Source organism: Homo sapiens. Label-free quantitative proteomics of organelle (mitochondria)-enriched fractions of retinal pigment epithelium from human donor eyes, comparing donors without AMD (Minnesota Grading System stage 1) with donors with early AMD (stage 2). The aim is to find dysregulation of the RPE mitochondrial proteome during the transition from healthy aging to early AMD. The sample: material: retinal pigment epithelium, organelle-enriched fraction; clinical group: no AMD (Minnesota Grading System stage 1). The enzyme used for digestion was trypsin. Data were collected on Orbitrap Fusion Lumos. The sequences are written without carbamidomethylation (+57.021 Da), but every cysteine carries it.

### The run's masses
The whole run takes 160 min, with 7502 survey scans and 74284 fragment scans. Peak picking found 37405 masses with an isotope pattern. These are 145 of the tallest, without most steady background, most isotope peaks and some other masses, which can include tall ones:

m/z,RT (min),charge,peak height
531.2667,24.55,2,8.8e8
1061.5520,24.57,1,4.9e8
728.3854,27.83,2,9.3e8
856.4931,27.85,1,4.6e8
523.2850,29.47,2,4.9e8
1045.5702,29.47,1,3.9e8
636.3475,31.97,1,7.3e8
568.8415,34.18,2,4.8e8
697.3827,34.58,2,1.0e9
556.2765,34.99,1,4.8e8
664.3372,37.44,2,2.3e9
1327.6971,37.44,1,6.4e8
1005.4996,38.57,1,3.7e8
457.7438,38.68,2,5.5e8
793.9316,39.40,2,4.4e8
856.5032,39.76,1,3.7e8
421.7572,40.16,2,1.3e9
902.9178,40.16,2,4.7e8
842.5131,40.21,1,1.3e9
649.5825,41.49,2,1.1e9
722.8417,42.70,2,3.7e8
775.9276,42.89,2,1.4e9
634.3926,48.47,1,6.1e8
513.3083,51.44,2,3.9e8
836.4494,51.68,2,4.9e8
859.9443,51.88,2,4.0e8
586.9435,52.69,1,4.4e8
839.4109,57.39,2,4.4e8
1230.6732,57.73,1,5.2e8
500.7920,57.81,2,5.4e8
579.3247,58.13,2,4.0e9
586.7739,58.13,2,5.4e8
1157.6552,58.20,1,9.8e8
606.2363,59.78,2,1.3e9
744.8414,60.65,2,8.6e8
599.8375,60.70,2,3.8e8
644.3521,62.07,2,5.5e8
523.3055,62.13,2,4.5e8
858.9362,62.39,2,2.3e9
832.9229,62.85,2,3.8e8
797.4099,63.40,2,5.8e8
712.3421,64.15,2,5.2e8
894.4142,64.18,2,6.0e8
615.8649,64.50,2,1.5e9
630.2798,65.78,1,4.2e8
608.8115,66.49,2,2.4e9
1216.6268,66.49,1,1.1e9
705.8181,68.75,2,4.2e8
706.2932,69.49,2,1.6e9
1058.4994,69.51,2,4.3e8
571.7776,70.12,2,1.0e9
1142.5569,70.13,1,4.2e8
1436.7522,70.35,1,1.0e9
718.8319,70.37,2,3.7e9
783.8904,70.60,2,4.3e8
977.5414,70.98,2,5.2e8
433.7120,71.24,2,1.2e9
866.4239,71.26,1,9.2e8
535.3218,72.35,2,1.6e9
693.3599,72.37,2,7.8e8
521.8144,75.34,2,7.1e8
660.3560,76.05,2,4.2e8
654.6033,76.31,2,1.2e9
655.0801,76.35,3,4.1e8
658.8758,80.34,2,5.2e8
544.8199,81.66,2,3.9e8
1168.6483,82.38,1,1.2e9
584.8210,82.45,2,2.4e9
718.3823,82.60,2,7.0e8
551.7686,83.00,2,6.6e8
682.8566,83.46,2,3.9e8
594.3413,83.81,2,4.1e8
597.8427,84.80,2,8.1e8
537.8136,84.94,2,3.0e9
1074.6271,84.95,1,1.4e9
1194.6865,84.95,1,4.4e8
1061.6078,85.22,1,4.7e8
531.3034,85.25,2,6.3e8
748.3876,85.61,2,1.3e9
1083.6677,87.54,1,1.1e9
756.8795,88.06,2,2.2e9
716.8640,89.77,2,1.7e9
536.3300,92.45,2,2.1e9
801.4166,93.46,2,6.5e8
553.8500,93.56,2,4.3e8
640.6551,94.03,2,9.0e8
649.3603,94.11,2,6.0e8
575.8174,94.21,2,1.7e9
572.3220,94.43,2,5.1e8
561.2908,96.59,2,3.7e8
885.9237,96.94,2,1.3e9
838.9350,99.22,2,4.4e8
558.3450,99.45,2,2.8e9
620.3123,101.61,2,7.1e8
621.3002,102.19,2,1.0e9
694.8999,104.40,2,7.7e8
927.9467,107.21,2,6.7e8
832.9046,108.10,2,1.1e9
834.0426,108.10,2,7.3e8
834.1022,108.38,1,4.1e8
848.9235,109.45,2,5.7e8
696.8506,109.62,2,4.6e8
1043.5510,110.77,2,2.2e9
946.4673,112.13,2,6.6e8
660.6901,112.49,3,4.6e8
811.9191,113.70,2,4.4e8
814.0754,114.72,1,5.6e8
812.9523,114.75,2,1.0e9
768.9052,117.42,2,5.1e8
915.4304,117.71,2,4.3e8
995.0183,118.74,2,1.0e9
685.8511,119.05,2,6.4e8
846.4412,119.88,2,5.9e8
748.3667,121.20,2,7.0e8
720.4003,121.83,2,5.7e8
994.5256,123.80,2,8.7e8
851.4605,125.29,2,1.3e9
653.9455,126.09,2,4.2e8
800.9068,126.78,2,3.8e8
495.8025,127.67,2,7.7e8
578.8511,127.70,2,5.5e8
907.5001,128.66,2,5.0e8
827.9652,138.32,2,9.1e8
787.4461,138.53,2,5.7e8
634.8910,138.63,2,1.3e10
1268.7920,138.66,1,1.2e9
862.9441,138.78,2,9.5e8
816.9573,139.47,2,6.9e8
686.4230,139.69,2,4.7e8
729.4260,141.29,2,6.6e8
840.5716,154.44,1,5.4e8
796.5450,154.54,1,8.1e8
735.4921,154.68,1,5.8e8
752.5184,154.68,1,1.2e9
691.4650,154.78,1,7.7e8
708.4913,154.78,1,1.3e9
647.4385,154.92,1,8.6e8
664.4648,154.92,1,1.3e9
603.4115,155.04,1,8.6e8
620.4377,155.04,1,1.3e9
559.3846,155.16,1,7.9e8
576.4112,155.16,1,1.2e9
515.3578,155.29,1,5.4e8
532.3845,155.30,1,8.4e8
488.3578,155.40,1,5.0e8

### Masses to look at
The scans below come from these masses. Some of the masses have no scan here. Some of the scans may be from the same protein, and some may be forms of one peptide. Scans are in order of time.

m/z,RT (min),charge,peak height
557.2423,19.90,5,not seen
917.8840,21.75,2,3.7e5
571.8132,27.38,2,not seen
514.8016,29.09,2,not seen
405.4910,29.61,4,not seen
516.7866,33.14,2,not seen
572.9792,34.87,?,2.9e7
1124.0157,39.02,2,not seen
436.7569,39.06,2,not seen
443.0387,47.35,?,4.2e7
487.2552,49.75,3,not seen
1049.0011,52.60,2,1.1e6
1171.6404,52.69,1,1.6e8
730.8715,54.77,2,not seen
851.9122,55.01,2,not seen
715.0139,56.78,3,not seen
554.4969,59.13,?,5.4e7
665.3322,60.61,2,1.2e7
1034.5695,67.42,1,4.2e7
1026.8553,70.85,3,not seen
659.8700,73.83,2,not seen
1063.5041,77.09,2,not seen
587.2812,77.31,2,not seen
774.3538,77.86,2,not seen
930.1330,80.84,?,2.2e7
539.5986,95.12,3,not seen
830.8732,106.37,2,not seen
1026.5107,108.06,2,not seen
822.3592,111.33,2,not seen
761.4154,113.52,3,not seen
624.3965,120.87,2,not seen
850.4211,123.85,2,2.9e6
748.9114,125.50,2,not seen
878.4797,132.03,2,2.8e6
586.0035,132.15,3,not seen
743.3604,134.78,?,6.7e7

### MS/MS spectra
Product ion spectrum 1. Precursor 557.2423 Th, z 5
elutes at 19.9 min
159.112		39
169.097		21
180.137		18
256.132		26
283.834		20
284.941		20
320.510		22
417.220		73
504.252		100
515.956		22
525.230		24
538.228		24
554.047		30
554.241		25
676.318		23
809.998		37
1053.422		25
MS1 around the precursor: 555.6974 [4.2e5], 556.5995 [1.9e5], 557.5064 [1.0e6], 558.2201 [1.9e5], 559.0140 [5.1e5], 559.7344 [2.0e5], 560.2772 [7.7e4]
Explained peaks: none
Peptide: no peptide assigned

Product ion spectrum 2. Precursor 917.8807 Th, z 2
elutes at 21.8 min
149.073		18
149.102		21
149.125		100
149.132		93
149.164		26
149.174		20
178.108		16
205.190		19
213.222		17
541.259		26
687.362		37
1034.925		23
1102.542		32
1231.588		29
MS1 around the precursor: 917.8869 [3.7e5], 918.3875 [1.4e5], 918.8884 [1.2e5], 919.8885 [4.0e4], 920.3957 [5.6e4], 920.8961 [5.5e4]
Explained peaks: 687.362 y6, 1102.542 y10, 1231.588 y11, 541.259 internal PEGEK
Peptide: CPCDAETDQAPEGEKK (confidence 60%)

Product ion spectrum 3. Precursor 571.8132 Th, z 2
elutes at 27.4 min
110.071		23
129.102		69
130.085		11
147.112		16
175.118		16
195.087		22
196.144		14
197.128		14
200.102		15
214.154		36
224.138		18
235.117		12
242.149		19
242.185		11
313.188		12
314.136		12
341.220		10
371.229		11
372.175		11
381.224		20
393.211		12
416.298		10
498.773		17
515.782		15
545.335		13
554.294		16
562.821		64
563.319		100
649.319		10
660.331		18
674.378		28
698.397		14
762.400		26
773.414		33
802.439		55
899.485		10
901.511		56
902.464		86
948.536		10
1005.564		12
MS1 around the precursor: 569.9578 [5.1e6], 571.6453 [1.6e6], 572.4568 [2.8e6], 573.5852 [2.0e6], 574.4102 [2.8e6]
Explained peaks: 147.112 y1, 381.224 y3, 698.397 y6, 948.536 y8, 1005.564 y9, 195.087 b2, 649.319 b6, 762.400 b7, 129.102 y1-H2O, 130.085 y1-NH3, 314.136 b3-H2O, 110.071 Imm-H
Peptide: HGHLGFLPHK (confidence 99%)
Apparently also in the isolation window: QLVQEELRK [z=2] - 242.149 b2, 416.298 y3, 545.335 y4, 674.378 y5, 802.439 y6, 901.511 y7

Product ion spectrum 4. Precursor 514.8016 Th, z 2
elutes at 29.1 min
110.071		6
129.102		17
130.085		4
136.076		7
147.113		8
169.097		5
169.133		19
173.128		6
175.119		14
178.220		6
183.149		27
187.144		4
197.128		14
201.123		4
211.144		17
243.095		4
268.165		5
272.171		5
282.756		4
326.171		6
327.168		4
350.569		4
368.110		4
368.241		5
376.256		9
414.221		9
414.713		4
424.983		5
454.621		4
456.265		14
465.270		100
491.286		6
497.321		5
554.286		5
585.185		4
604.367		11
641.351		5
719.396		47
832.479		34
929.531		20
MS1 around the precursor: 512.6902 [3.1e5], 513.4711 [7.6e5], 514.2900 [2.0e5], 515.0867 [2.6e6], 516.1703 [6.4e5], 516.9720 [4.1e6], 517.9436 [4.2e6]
Explained peaks: 147.113 y1, 376.256 y3, 491.286 y4, 604.367 y5, 719.396 y6, 832.479 y7, 929.531 y8, 465.270 y8++, 197.128 b2, 129.102 y1-H2O, 130.085 y1-NH3, 456.265 y8-H2O++, 169.133 a2, 183.149 internal PI-CO, 211.144 internal PI, 326.171 internal PID, 554.286 internal PIDID
Peptide: VPIDIDKTK (confidence 99%)

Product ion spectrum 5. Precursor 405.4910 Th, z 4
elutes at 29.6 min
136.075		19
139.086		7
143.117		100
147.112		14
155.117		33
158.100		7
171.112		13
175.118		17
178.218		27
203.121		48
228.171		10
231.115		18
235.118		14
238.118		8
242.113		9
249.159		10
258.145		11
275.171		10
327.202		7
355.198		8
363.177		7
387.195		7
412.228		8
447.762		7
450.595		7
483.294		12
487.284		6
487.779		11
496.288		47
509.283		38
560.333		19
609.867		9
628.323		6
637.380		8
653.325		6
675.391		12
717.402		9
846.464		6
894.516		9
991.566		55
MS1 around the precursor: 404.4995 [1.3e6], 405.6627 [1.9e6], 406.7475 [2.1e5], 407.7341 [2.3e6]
Explained peaks: 147.112 y1, 275.171 y2, 412.228 y3, 509.283 y4, 637.380 y5, 894.516 y8, 447.762 y8++, 991.566 y9, 496.288 y9++, 560.333 y10++, 609.867 y11++, 675.391 y12++, 450.595 y12+++, 171.112 b2, 258.145 y2-NH3, 487.284 y9-H2O++, 487.779 y9-NH3++, 143.117 a2, 203.121 internal VM-CO, 228.171 internal VK, 231.115 internal VM, 235.118 internal PH, 242.113 internal PGS, 355.198 internal PGSI, 363.177 internal PHQ, 483.294 internal PGSIK
Peptide: GLVMVKPGSIKPHQK (confidence 99%)

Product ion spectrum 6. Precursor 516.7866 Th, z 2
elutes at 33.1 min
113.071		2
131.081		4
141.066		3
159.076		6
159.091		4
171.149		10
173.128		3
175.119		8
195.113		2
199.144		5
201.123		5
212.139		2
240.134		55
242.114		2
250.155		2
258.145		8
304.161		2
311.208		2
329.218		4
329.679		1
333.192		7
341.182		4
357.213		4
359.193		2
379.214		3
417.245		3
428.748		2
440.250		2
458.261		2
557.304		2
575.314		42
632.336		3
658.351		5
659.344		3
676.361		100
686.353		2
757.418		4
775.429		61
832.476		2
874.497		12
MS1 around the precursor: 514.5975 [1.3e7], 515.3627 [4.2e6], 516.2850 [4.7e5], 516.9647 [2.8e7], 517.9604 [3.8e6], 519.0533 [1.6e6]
Explained peaks: 175.119 y1, 304.161 y2, 417.245 y3, 575.314 y5, 676.361 y6, 775.429 y7, 874.497 y8, 159.076 b2, 258.145 b3, 357.213 b4, 458.261 b5, 557.304 y5-H2O, 658.351 y6-H2O, 329.679 y6-H2O++, 757.418 y7-H2O, 379.214 y7-H2O++, 428.748 y8-H2O++, 141.066 b2-H2O, 240.134 b3-H2O, 440.250 b5-H2O, 131.081 a2, 329.218 a4, 171.149 internal VV-CO, 173.128 internal TV-CO, 199.144 internal VV, 201.123 internal TV, 359.193 internal VTGT
Peptide: GTVVTGTLER (confidence 99%)

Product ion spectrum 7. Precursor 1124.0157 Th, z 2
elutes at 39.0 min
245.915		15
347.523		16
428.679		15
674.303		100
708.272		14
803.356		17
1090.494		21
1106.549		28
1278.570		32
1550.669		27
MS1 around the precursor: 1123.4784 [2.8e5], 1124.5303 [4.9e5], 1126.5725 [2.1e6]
Explained peaks: 674.303 y5, 803.356 y6, 1090.494 y9, 1278.570 y11, 1550.669 y14
Peptide: AIEGPQTNSASTSSLEPCNQR (confidence 90%)

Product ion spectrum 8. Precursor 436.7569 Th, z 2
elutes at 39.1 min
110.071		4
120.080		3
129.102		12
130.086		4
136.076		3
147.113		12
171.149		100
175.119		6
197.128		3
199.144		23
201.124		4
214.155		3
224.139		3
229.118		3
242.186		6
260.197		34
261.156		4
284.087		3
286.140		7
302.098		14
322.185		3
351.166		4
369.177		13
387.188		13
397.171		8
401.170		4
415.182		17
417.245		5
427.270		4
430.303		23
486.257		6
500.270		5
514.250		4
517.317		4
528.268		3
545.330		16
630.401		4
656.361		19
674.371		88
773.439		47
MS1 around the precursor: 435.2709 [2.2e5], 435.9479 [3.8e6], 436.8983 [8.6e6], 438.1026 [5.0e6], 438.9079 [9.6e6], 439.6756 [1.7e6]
Explained peaks: 147.113 y1, 260.197 y2, 430.303 y4, 545.330 y5, 674.371 y6, 773.439 y7, 199.144 b2, 129.102 y1-H2O, 130.086 y1-NH3, 242.186 y2-H2O, 656.361 y6-H2O, 171.149 a2, 201.124 internal VE-CO, 229.118 internal VE, 284.087 internal EDG-H2O, 286.140 internal DGI, 302.098 internal EDG, 415.182 internal EDGI
Peptide: VVEDGILK (confidence 99%)

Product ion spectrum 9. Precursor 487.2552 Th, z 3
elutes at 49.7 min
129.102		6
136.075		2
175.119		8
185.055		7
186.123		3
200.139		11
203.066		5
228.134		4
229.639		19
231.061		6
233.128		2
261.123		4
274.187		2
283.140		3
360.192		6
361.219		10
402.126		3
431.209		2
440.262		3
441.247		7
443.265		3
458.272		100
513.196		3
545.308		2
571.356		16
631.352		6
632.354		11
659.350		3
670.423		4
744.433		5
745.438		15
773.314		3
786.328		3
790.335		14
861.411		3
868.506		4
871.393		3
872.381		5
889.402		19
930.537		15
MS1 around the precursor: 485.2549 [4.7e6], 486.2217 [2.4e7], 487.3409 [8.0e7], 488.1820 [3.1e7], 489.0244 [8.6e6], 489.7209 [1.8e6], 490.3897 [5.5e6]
Explained peaks: 175.119 y1, 274.187 y2, 361.219 y3, 458.272 y4, 229.639 y4++, 571.356 y5, 670.423 y6, 930.537 y8, 231.061 b2, 402.126 b4, 790.335 b7, 889.402 b8, 440.262 y4-H2O, 441.247 y4-NH3, 513.196 b5-NH3, 773.314 b7-NH3, 871.393 b8-H2O, 872.381 b8-NH3, 203.066 a2, 861.411 a8, 186.123 internal GK, 233.128 internal PY-CO, 261.123 internal PY, 360.192 internal PYV, 136.075 Imm-Y
Peptide: DDNGKPYVLPSVR (confidence 99%)

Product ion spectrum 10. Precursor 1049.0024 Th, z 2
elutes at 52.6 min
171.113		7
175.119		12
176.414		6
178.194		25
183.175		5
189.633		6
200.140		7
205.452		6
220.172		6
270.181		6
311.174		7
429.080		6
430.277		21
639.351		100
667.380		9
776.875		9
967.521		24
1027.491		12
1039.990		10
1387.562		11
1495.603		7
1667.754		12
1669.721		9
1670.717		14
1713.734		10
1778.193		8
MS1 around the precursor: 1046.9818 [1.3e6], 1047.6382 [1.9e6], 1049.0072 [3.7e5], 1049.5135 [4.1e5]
Explained peaks: 175.119 y1, 430.277 y4, 967.521 y9, 639.351 y12++, 776.875 y14++, 1039.990 p-H2O++
Peptide: TLTNDCDPGRPPEVDAALR (confidence 90%)

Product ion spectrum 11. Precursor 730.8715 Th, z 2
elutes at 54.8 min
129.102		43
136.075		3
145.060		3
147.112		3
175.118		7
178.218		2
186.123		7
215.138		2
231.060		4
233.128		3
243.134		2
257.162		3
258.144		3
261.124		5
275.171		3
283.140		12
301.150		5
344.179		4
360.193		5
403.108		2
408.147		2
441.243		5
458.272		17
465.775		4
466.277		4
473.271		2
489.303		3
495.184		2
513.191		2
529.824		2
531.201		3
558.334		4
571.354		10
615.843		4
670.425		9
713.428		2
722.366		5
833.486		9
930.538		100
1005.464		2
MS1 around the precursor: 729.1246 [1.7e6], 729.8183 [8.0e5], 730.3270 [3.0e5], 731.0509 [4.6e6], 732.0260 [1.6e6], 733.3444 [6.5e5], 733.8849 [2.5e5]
Relative to scan 9, this peptide measures about 0.98 Da heavier. Shared peaks include that scan's b2, y1, y4, y5, y6 and y8. Shifted by that mass: that scan's b4 to 403.108.
Explained peaks: 175.118 y1, 458.272 y4, 571.354 y5, 670.425 y6, 833.486 y7, 930.538 y8, 465.775 y8++, 529.824 y9++, 558.334 y10++, 615.843 y11++, 231.060 b2, 403.108 b4, 531.201 b5, 257.162 y2-NH3, 441.243 y4-NH3, 513.191 b5-H2O, 722.366 p-NH3++, 186.123 internal GK, 233.128 internal PY-CO, 261.124 internal PY, 301.150 internal N(deam)GK, 360.193 internal PYV, 136.075 Imm-Y, 466.277 y8++ M+1
Peptide: DDN(deam)GKPYVLPSVR (confidence 99%)

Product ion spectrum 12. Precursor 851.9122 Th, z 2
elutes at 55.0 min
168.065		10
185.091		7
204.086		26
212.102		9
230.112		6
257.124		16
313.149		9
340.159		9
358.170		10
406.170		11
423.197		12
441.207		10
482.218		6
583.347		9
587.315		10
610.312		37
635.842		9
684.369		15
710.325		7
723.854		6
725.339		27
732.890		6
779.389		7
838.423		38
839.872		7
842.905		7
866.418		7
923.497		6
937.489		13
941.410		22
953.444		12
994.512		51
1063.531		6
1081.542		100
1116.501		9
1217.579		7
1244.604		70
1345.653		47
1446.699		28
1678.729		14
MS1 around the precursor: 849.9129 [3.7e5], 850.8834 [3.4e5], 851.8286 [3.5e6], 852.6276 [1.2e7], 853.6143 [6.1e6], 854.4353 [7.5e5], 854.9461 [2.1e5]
Explained peaks: 610.312 y4, 725.339 y5, 838.423 y6, 937.489 y7, 994.512 y8, 1081.542 y9, 1244.604 y10, 1345.653 y11, 1446.699 y12, 723.854 y12++, 257.124 b3, 358.170 b4, 1063.531 y9-H2O, 340.159 b4-H2O, 441.207 b5-H2O, 842.905 p-H2O++, 212.102 internal QT-H2O, 230.112 internal QT
Peptide: AGQTTYSGVIDCFRK (confidence 99%)

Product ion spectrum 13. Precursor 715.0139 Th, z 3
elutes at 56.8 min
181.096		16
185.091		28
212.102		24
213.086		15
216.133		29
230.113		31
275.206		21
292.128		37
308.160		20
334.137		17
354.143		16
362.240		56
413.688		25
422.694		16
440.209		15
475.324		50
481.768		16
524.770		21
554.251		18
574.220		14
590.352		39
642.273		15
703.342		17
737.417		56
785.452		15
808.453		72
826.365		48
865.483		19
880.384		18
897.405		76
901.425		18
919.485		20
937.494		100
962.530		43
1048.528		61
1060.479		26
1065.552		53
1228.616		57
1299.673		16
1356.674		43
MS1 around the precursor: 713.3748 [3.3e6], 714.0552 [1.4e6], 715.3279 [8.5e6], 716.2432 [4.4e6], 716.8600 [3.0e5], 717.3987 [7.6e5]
Explained peaks: 275.206 y2, 362.240 y3, 475.324 y4, 590.352 y5, 737.417 y6, 808.453 y7, 937.494 y8, 1065.552 y9, 1228.616 y10, 1356.674 y12, 230.113 b2, 919.485 y8-H2O, 1048.528 y9-NH3, 524.770 y9-NH3++, 212.102 b2-H2O, 213.086 b2-NH3, 440.209 b4-H2O, 554.251 b5-H2O, 642.273 b6-NH3, 826.365 b8-H2O, 897.405 b9-H2O, 216.133 internal SK, 292.128 internal YQ, 334.137 internal AFD
Peptide: QTIDNSQGAYQEAFDISKK (confidence 99%)

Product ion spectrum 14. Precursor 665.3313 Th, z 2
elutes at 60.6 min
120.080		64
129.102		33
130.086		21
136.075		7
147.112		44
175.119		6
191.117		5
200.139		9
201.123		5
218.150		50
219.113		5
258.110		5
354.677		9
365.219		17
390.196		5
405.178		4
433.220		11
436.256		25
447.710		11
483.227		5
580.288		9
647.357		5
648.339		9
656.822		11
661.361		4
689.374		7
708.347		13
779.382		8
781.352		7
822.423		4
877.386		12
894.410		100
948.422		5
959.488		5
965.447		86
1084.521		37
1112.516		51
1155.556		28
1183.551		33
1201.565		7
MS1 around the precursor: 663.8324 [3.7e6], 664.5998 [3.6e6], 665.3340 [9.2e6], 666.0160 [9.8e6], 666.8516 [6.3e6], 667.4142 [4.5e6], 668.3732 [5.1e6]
Explained peaks: 147.112 y1, 218.150 y2, 365.219 y3, 436.256 y4, 433.220 b3, 580.288 b4, 708.347 b5, 354.677 b5++, 779.382 b6, 390.196 b6++, 894.410 b7, 447.710 b7++, 965.447 b8, 483.227 b8++, 1112.516 b9, 1183.551 b10, 129.102 y1-H2O, 130.086 y1-NH3, 200.139 y2-H2O, 201.123 y2-NH3, 1155.556 y10-H2O, 877.386 b7-NH3, 948.422 b8-NH3, 1084.521 a9, 656.822 p-NH3++, 191.117 internal AF-CO, 219.113 internal AF, 258.110 internal ADA, 405.178 internal EFQ, 120.080 Imm-F
Peptide: RFEFQADAFAK (confidence 99%)

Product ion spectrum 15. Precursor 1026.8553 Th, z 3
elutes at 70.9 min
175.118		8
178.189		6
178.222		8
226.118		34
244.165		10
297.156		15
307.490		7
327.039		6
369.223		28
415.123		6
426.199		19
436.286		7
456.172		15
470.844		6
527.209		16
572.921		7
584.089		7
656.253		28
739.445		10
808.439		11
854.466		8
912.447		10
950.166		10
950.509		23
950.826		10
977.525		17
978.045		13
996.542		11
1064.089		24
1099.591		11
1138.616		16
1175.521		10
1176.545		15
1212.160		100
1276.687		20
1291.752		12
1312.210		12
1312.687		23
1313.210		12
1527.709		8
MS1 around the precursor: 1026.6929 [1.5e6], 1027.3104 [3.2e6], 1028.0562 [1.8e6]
Explained peaks: 175.118 y1, 369.223 y3, 739.445 y6, 854.466 y7, 996.542 y9, 1138.616 y11, 1064.089 y22++, 1099.591 y23++, 1212.160 y25++, 1276.687 y26++, 1312.210 y27++, 950.166 y29+++, 456.172 b4, 527.209 b5, 656.253 b6, 978.045 y20-H2O++, 226.118 internal PQ, 297.156 internal PQA, 426.199 internal PQAE
Peptide: DDPQAEPQAPGRPTAPGLAAAAAADKLEPPR (confidence 90%)

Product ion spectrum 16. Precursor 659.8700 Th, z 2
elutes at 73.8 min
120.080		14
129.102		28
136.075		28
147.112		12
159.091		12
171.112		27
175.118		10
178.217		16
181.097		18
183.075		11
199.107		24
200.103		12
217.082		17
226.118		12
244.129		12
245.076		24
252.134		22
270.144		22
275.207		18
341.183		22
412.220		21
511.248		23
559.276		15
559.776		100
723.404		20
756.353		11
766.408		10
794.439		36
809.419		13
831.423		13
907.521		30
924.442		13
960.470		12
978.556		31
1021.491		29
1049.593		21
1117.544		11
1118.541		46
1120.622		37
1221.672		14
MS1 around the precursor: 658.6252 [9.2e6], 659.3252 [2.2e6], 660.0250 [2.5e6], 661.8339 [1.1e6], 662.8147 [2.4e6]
Explained peaks: 147.112 y1, 275.207 y2, 723.404 y6, 794.439 y7, 907.521 y8, 978.556 y9, 1049.593 y10, 1120.622 y11, 1221.672 y12, 199.107 b2, 270.144 b3, 341.183 b4, 412.220 b5, 129.102 y1-H2O, 181.097 b2-H2O, 252.134 b3-H2O, 171.112 a2, 244.129 internal DK, 136.075 Imm-Y
Peptide: PTAAAIAYGLDKK (confidence 99%)

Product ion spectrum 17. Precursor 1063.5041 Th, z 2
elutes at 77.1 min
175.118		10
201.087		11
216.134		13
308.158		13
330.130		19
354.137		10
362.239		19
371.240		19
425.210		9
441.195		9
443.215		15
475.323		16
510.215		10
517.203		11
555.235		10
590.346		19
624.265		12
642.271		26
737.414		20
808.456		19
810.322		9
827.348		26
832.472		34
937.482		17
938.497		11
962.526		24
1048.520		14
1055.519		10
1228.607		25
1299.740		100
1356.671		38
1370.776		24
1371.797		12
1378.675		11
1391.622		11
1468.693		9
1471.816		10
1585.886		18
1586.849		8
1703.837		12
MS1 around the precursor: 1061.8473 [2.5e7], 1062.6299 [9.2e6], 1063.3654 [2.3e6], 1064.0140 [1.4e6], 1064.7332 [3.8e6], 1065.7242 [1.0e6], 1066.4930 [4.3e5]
Relative to scan 13, the neutral mass is about 17.03 Da lighter. The peaks in common include that scan's y3, y4, y5, y6, y7, y8, y10 and y12.
Explained peaks: 362.239 y3, 475.323 y4, 590.346 y5, 737.414 y6, 808.456 y7, 937.482 y8, 1228.607 y10, 1356.671 y12, 441.195 b4, 555.235 b5, 642.271 b6, 827.348 b8, 1048.520 y9-NH3, 308.158 b3-H2O, 624.265 b6-H2O, 810.322 b8-NH3, 201.087 internal EA, 216.134 internal SK
Peptide: (pyro)-QTIDNSQGAYQEAFDISKK (confidence 99%)

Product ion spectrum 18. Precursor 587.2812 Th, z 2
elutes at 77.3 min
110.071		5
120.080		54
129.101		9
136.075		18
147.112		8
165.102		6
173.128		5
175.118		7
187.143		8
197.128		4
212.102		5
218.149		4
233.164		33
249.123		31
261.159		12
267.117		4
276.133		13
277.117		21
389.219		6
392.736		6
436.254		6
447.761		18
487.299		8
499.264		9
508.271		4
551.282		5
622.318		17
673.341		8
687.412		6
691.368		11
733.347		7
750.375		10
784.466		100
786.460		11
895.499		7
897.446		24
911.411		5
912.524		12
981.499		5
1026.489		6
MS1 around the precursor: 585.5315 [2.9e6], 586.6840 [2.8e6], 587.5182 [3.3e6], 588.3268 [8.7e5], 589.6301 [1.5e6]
Against scan 14, this peptide measures about 156.10 Da lighter. The peaks in common include that scan's y1, y2 and y4. Moved by the same mass: scan 14's b3 to 277.117 (b2 here).
Explained peaks: 147.112 y1, 218.149 y2, 436.254 y4, 551.282 y5, 622.318 y6, 750.375 y7, 897.446 y8, 1026.489 y9, 277.117 b2, 129.101 y1-H2O, 733.347 y7-NH3, 249.123 a2, 120.080 Imm-F
Peptide: FEFQADAFAK (confidence 99%)
Apparently also in the isolation window: LFQPSIQLAR [z=2] - 175.118 y1, 261.159 b2, 389.219 b3, 487.299 y4, 687.412 y6, 784.466 y7, 912.524 y8

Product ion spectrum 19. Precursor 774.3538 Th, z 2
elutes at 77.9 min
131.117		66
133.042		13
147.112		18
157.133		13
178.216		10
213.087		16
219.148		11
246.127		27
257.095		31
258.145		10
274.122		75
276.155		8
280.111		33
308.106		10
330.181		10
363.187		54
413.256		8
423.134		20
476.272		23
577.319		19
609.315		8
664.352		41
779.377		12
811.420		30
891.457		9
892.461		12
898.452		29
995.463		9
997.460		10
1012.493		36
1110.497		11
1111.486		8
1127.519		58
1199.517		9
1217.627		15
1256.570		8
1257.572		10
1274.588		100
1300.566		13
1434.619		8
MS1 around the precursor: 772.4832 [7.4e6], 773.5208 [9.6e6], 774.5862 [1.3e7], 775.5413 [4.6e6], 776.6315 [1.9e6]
Explained peaks: 147.112 y1, 276.155 y2, 363.187 y3, 476.272 y4, 577.319 y5, 664.352 y6, 811.420 y7, 898.452 y8, 1012.493 y9, 1127.519 y10, 1274.588 y11, 1434.619 y12, 274.122 b2, 258.145 y2-H2O, 995.463 y9-NH3, 1110.497 y10-NH3, 1256.570 y11-H2O, 1257.572 y11-NH3, 246.127 a2, 280.111 internal CF-CO, 308.106 internal CF, 423.134 internal CFD, 133.042 Imm-C(cam)
Peptide: LCFDNSFSTISEK (confidence 99%)

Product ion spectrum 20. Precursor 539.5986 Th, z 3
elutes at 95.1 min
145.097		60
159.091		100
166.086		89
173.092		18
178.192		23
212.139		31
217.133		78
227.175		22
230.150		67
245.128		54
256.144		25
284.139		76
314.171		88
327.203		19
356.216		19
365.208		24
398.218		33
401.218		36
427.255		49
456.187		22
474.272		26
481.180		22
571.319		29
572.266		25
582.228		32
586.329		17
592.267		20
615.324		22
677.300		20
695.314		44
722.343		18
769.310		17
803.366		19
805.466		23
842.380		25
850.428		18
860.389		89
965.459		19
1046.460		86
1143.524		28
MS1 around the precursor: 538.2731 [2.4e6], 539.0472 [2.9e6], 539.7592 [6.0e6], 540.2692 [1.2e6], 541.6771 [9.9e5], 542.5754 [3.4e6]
Explained peaks: 166.086 y1, 803.366 y7, 860.389 y8, 1046.460 y9, 1143.524 y10, 572.266 y10++, 230.150 b2, 327.203 b3, 474.272 b4, 571.319 b5, 842.380 y8-H2O, 212.139 b2-H2O, 217.133 internal PF-CO, 245.128 internal PF, 256.144 internal PW-CO, 284.139 internal PW, 456.187 internal PWGD, 159.091 Imm-W
Peptide: TKPFPWGDGNHTLF (confidence 99%)

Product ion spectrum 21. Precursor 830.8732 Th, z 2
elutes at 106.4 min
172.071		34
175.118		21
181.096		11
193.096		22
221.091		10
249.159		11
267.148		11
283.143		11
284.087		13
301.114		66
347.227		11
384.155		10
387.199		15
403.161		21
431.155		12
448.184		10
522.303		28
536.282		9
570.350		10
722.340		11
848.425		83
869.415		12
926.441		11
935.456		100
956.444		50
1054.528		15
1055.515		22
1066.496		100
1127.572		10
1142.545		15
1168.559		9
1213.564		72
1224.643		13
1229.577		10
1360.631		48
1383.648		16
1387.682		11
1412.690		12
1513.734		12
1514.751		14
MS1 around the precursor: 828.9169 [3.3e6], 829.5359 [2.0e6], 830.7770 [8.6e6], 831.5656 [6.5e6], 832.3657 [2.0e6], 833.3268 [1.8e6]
Explained peaks: 175.118 y1, 522.303 y4, 848.425 y7, 935.456 y8, 1066.496 y9, 1213.564 y10, 1360.631 y11, 172.071 b2, 301.114 b3, 448.184 b4, 284.087 b3-NH3, 431.155 b4-NH3
Peptide: NGEFFMSPNDFVTR (confidence 99%)

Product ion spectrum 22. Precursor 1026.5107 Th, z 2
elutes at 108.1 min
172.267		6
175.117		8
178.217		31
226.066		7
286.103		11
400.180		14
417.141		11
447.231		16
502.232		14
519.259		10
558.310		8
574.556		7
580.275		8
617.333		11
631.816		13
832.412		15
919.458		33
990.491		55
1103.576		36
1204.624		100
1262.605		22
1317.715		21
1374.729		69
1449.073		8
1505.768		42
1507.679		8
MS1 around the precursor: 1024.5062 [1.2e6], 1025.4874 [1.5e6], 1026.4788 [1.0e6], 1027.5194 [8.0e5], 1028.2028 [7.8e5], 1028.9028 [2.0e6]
Explained peaks: 175.117 y1, 447.231 y4, 617.333 y6, 832.412 y8, 919.458 y9, 990.491 y10, 1103.576 y11, 1204.624 y12, 1317.715 y13, 1374.729 y14, 1505.768 y15, 400.180 b4
Peptide: LGNDFMGITLASSQAVSNAR (confidence 99%)

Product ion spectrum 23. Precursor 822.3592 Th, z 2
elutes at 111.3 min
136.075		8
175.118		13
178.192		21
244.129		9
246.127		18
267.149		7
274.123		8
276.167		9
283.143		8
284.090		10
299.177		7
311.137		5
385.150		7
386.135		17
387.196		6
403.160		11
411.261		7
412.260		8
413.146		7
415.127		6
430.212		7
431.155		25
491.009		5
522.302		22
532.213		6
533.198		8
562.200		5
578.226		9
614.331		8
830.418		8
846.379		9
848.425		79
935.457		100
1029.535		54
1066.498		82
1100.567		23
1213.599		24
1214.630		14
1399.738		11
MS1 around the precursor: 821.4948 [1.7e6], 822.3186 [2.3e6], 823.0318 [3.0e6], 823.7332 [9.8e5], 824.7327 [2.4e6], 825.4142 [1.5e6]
Relative to scan 21, this peptide measures about 17.03 Da lighter. Recurring here: that scan's y1, y4, y7, y8 and y9. Moved by the same mass: scan 21's b3 to 284.090, b4 to 431.155.
Explained peaks: 175.118 y1, 276.167 y2, 522.302 y4, 848.425 y7, 935.457 y8, 1066.498 y9, 284.090 b3, 431.155 b4, 578.226 b5, 830.418 y7-H2O, 413.146 b4-H2O, 403.160 a4
Peptide: N(-nh3)GEFFMSPNDFVTR (confidence 70%)

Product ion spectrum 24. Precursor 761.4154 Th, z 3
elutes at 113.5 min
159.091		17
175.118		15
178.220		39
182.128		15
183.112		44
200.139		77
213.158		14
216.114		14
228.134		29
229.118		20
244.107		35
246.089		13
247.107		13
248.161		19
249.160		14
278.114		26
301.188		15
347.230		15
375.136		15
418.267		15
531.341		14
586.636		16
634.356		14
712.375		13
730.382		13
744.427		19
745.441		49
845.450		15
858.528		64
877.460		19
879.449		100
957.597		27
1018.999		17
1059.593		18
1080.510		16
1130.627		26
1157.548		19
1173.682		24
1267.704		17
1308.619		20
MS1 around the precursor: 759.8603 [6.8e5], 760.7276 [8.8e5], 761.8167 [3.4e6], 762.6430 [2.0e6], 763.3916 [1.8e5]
Explained peaks: 248.161 y2, 347.230 y3, 418.267 y4, 531.341 y5, 745.441 y7, 858.528 y8, 957.597 y9, 1173.682 y11, 228.134 b2, 730.382 b7-NH3, 877.460 b8-NH3, 1308.619 b12-NH3, 200.139 a2
Peptide: QVPVHSVFSQSEVIDVIAVTK (confidence 90%)

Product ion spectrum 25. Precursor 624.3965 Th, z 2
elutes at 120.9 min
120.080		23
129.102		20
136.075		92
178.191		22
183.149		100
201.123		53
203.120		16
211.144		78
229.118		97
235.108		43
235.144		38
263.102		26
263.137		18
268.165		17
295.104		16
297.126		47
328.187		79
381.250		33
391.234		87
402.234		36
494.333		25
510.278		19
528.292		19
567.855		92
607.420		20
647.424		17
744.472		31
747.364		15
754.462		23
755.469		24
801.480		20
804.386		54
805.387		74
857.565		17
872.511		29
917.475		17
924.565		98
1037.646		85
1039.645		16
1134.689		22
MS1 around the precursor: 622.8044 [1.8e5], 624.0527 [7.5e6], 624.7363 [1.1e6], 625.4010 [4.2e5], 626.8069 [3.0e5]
Explained peaks: 391.234 y3, 528.292 y4, 754.462 y6, 924.565 y8, 1037.646 y9, 567.855 y10++, 211.144 b2, 381.250 b4, 494.333 b5, 607.420 b6, 857.565 b8, 129.102 y1-H2O, 510.278 y4-H2O, 183.149 a2, 268.165 internal PLG, 120.080 Imm-F
Peptide: LPLGLLLHPFK (confidence 99%)

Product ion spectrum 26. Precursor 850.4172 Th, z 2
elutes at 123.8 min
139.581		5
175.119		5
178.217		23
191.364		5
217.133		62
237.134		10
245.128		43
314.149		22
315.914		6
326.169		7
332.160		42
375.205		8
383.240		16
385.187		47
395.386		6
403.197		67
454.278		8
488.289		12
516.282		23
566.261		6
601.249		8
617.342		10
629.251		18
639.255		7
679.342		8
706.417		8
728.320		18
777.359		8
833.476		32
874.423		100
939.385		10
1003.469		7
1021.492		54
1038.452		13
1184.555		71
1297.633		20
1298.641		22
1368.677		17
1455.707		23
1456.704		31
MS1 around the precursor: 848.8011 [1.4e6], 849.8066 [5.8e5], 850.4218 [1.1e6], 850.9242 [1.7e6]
Explained peaks: 383.240 y3, 454.278 y4, 617.342 y5, 874.423 y7, 1021.492 y8, 1184.555 y9, 1297.633 y10, 1368.677 y11, 1455.707 y12, 245.128 b2, 332.160 b3, 403.197 b4, 516.282 b5, 679.342 b6, 314.149 b3-H2O, 385.187 b4-H2O, 217.133 a2, 375.205 a4, 488.289 a5, 237.134 internal HV, 629.251 internal PCYAH, 728.320 internal PCYAHV, 1298.641 y10 M+1, 1456.704 y12 M+1
Peptide: PFSAIYFPCYAHVK (confidence 99%)

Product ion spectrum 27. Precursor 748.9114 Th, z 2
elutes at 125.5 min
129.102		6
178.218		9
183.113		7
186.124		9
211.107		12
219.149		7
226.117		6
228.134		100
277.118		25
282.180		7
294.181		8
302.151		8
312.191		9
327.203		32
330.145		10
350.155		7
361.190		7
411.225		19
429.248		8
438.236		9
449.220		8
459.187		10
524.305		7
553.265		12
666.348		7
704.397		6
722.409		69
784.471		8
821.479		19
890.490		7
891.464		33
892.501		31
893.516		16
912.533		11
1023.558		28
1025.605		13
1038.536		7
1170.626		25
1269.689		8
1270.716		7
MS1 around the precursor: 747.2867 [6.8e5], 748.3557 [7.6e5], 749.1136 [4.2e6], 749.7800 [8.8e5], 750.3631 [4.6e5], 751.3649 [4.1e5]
Explained peaks: 411.225 y3, 524.305 y4, 722.409 y6, 821.479 y7, 1023.558 y9, 1170.626 y10, 1269.689 y11, 228.134 b2, 327.203 b3, 129.102 y1-H2O, 704.397 y6-H2O, 211.107 b2-NH3, 294.181 internal PTI-H2O, 302.151 internal MAV, 312.191 internal PTI, 350.155 internal FMA, 361.190 internal NVF, 449.220 internal VFMA
Peptide: INVFMAVPTIYTK (confidence 99%)

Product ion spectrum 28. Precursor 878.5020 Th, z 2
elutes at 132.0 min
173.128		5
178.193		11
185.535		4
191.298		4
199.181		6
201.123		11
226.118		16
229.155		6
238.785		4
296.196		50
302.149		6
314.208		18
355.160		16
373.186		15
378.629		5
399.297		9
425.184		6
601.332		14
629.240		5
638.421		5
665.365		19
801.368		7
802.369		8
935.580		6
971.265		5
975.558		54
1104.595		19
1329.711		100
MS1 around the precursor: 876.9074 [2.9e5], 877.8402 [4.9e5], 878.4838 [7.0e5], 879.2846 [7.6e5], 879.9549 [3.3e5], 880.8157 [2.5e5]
Explained peaks: 975.558 y9, 1104.595 y10, 1329.711 y12, 665.365 y12++, 201.123 b2, 314.208 b3, 296.196 b3-H2O, 173.128 a2, 226.118 internal PQ, 355.160 internal PQE, 601.332 internal PVLFSG
Peptide: LSIIPQEPVLFSGTVR (confidence 90%)

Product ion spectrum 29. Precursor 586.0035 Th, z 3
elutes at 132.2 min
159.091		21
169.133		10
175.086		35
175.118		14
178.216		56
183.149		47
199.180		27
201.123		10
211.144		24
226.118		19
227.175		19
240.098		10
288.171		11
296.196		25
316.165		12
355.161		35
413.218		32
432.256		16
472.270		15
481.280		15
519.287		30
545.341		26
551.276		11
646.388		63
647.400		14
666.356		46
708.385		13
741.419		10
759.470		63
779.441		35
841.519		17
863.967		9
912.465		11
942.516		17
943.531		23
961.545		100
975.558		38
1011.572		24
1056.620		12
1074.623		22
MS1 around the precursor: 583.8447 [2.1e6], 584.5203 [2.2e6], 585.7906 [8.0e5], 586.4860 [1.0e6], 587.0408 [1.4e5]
Explained peaks: 175.118 y1, 432.256 y4, 519.287 y5, 666.356 y6, 779.441 y7, 975.558 y9, 201.123 b2, 296.196 b3-H2O, 355.161 internal PQE
Peptide: LSIIPQEPVLFSGTVR (confidence 90%)

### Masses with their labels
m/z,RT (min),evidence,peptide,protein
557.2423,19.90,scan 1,unknown,-
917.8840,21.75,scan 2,CPCDAETDQAPEGEKK (uncertain),"ZDHHC6, if the peptide is right"
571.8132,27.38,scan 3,HGHLGFLPHK,RPL3L
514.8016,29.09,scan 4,VPIDIDKTK,NUCB2
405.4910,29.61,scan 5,GLVMVKPGSIKPHQK,TUFM
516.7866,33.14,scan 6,GTVVTGTLER,TUFM
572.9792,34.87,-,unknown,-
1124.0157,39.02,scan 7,AIEGPQTNSASTSSLEPCNQR,AKAP6
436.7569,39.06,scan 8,VVEDGILK,CTNNA1
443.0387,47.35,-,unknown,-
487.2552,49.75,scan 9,DDNGKPYVLPSVR,GOT2
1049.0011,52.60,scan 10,TLTNDCDPGRPPEVDAALR,ARSD
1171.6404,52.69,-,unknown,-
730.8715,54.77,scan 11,DDN(deam)GKPYVLPSVR,GOT2
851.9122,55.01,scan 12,AGQTTYSGVIDCFRK,SLC25A13 (or a close relative)
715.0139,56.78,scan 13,QTIDNSQGAYQEAFDISKK,YWHAQ
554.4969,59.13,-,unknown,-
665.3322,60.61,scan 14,RFEFQADAFAK,ZMPSTE24
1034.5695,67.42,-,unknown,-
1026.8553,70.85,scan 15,DDPQAEPQAPGRPTAPGLAAAAAADKLEPPR,FAM8A1
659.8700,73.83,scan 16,PTAAAIAYGLDKK,HSPA8 (or a close relative)
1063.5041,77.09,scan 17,(pyro)-QTIDNSQGAYQEAFDISKK,YWHAQ
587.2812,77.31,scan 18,FEFQADAFAK,ZMPSTE24
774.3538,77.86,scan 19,LCFDNSFSTISEK,TMED1
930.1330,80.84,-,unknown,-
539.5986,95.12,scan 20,TKPFPWGDGNHTLF,COX6A1
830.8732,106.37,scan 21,NGEFFMSPNDFVTR,SLC25A13
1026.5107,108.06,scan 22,LGNDFMGITLASSQAVSNAR,GLOD4
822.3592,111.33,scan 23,N(-nh3)GEFFMSPNDFVTR (uncertain),"SLC25A13, if the peptide is right"
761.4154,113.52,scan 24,QVPVHSVFSQSEVIDVIAVTK,RPL3L
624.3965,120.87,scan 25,LPLGLLLHPFK,SEC24A
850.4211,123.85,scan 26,PFSAIYFPCYAHVK,SLC25A13
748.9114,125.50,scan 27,INVFMAVPTIYTK,ACSF3
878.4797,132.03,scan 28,LSIIPQEPVLFSGTVR,ABCC5
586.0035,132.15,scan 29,LSIIPQEPVLFSGTVR,ABCC5
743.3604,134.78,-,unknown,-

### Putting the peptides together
- Scans 3 and 24: 2 peptides of Ribosomal protein uL3-like (RPL3L, Q92901). These scans cover residues 11-20 and 204-224 of its 407 residues.
- Scans 5 and 6: 2 peptides of Elongation factor Tu, mitochondrial (TUFM, P49411). These scans cover residues 275-284 and 340-354 of its 455 residues.
- Scans 12, 21 and 26: 3 peptides of Electrogenic aspartate/glutamate antiporter SLC25A13, mitochondrial (SLC25A13, Q9UJS0). These scans cover residues 30-43, 495-508 and 554-568 of its 675 residues. 1 of the peptides could also come from a close relative. Scan 23 may belong here too.
- Scans 14 and 18: 2 peptides of CAAX prenyl protease 1 homolog (ZMPSTE24, O75844). These scans cover residues 413-423 of its 475 residues.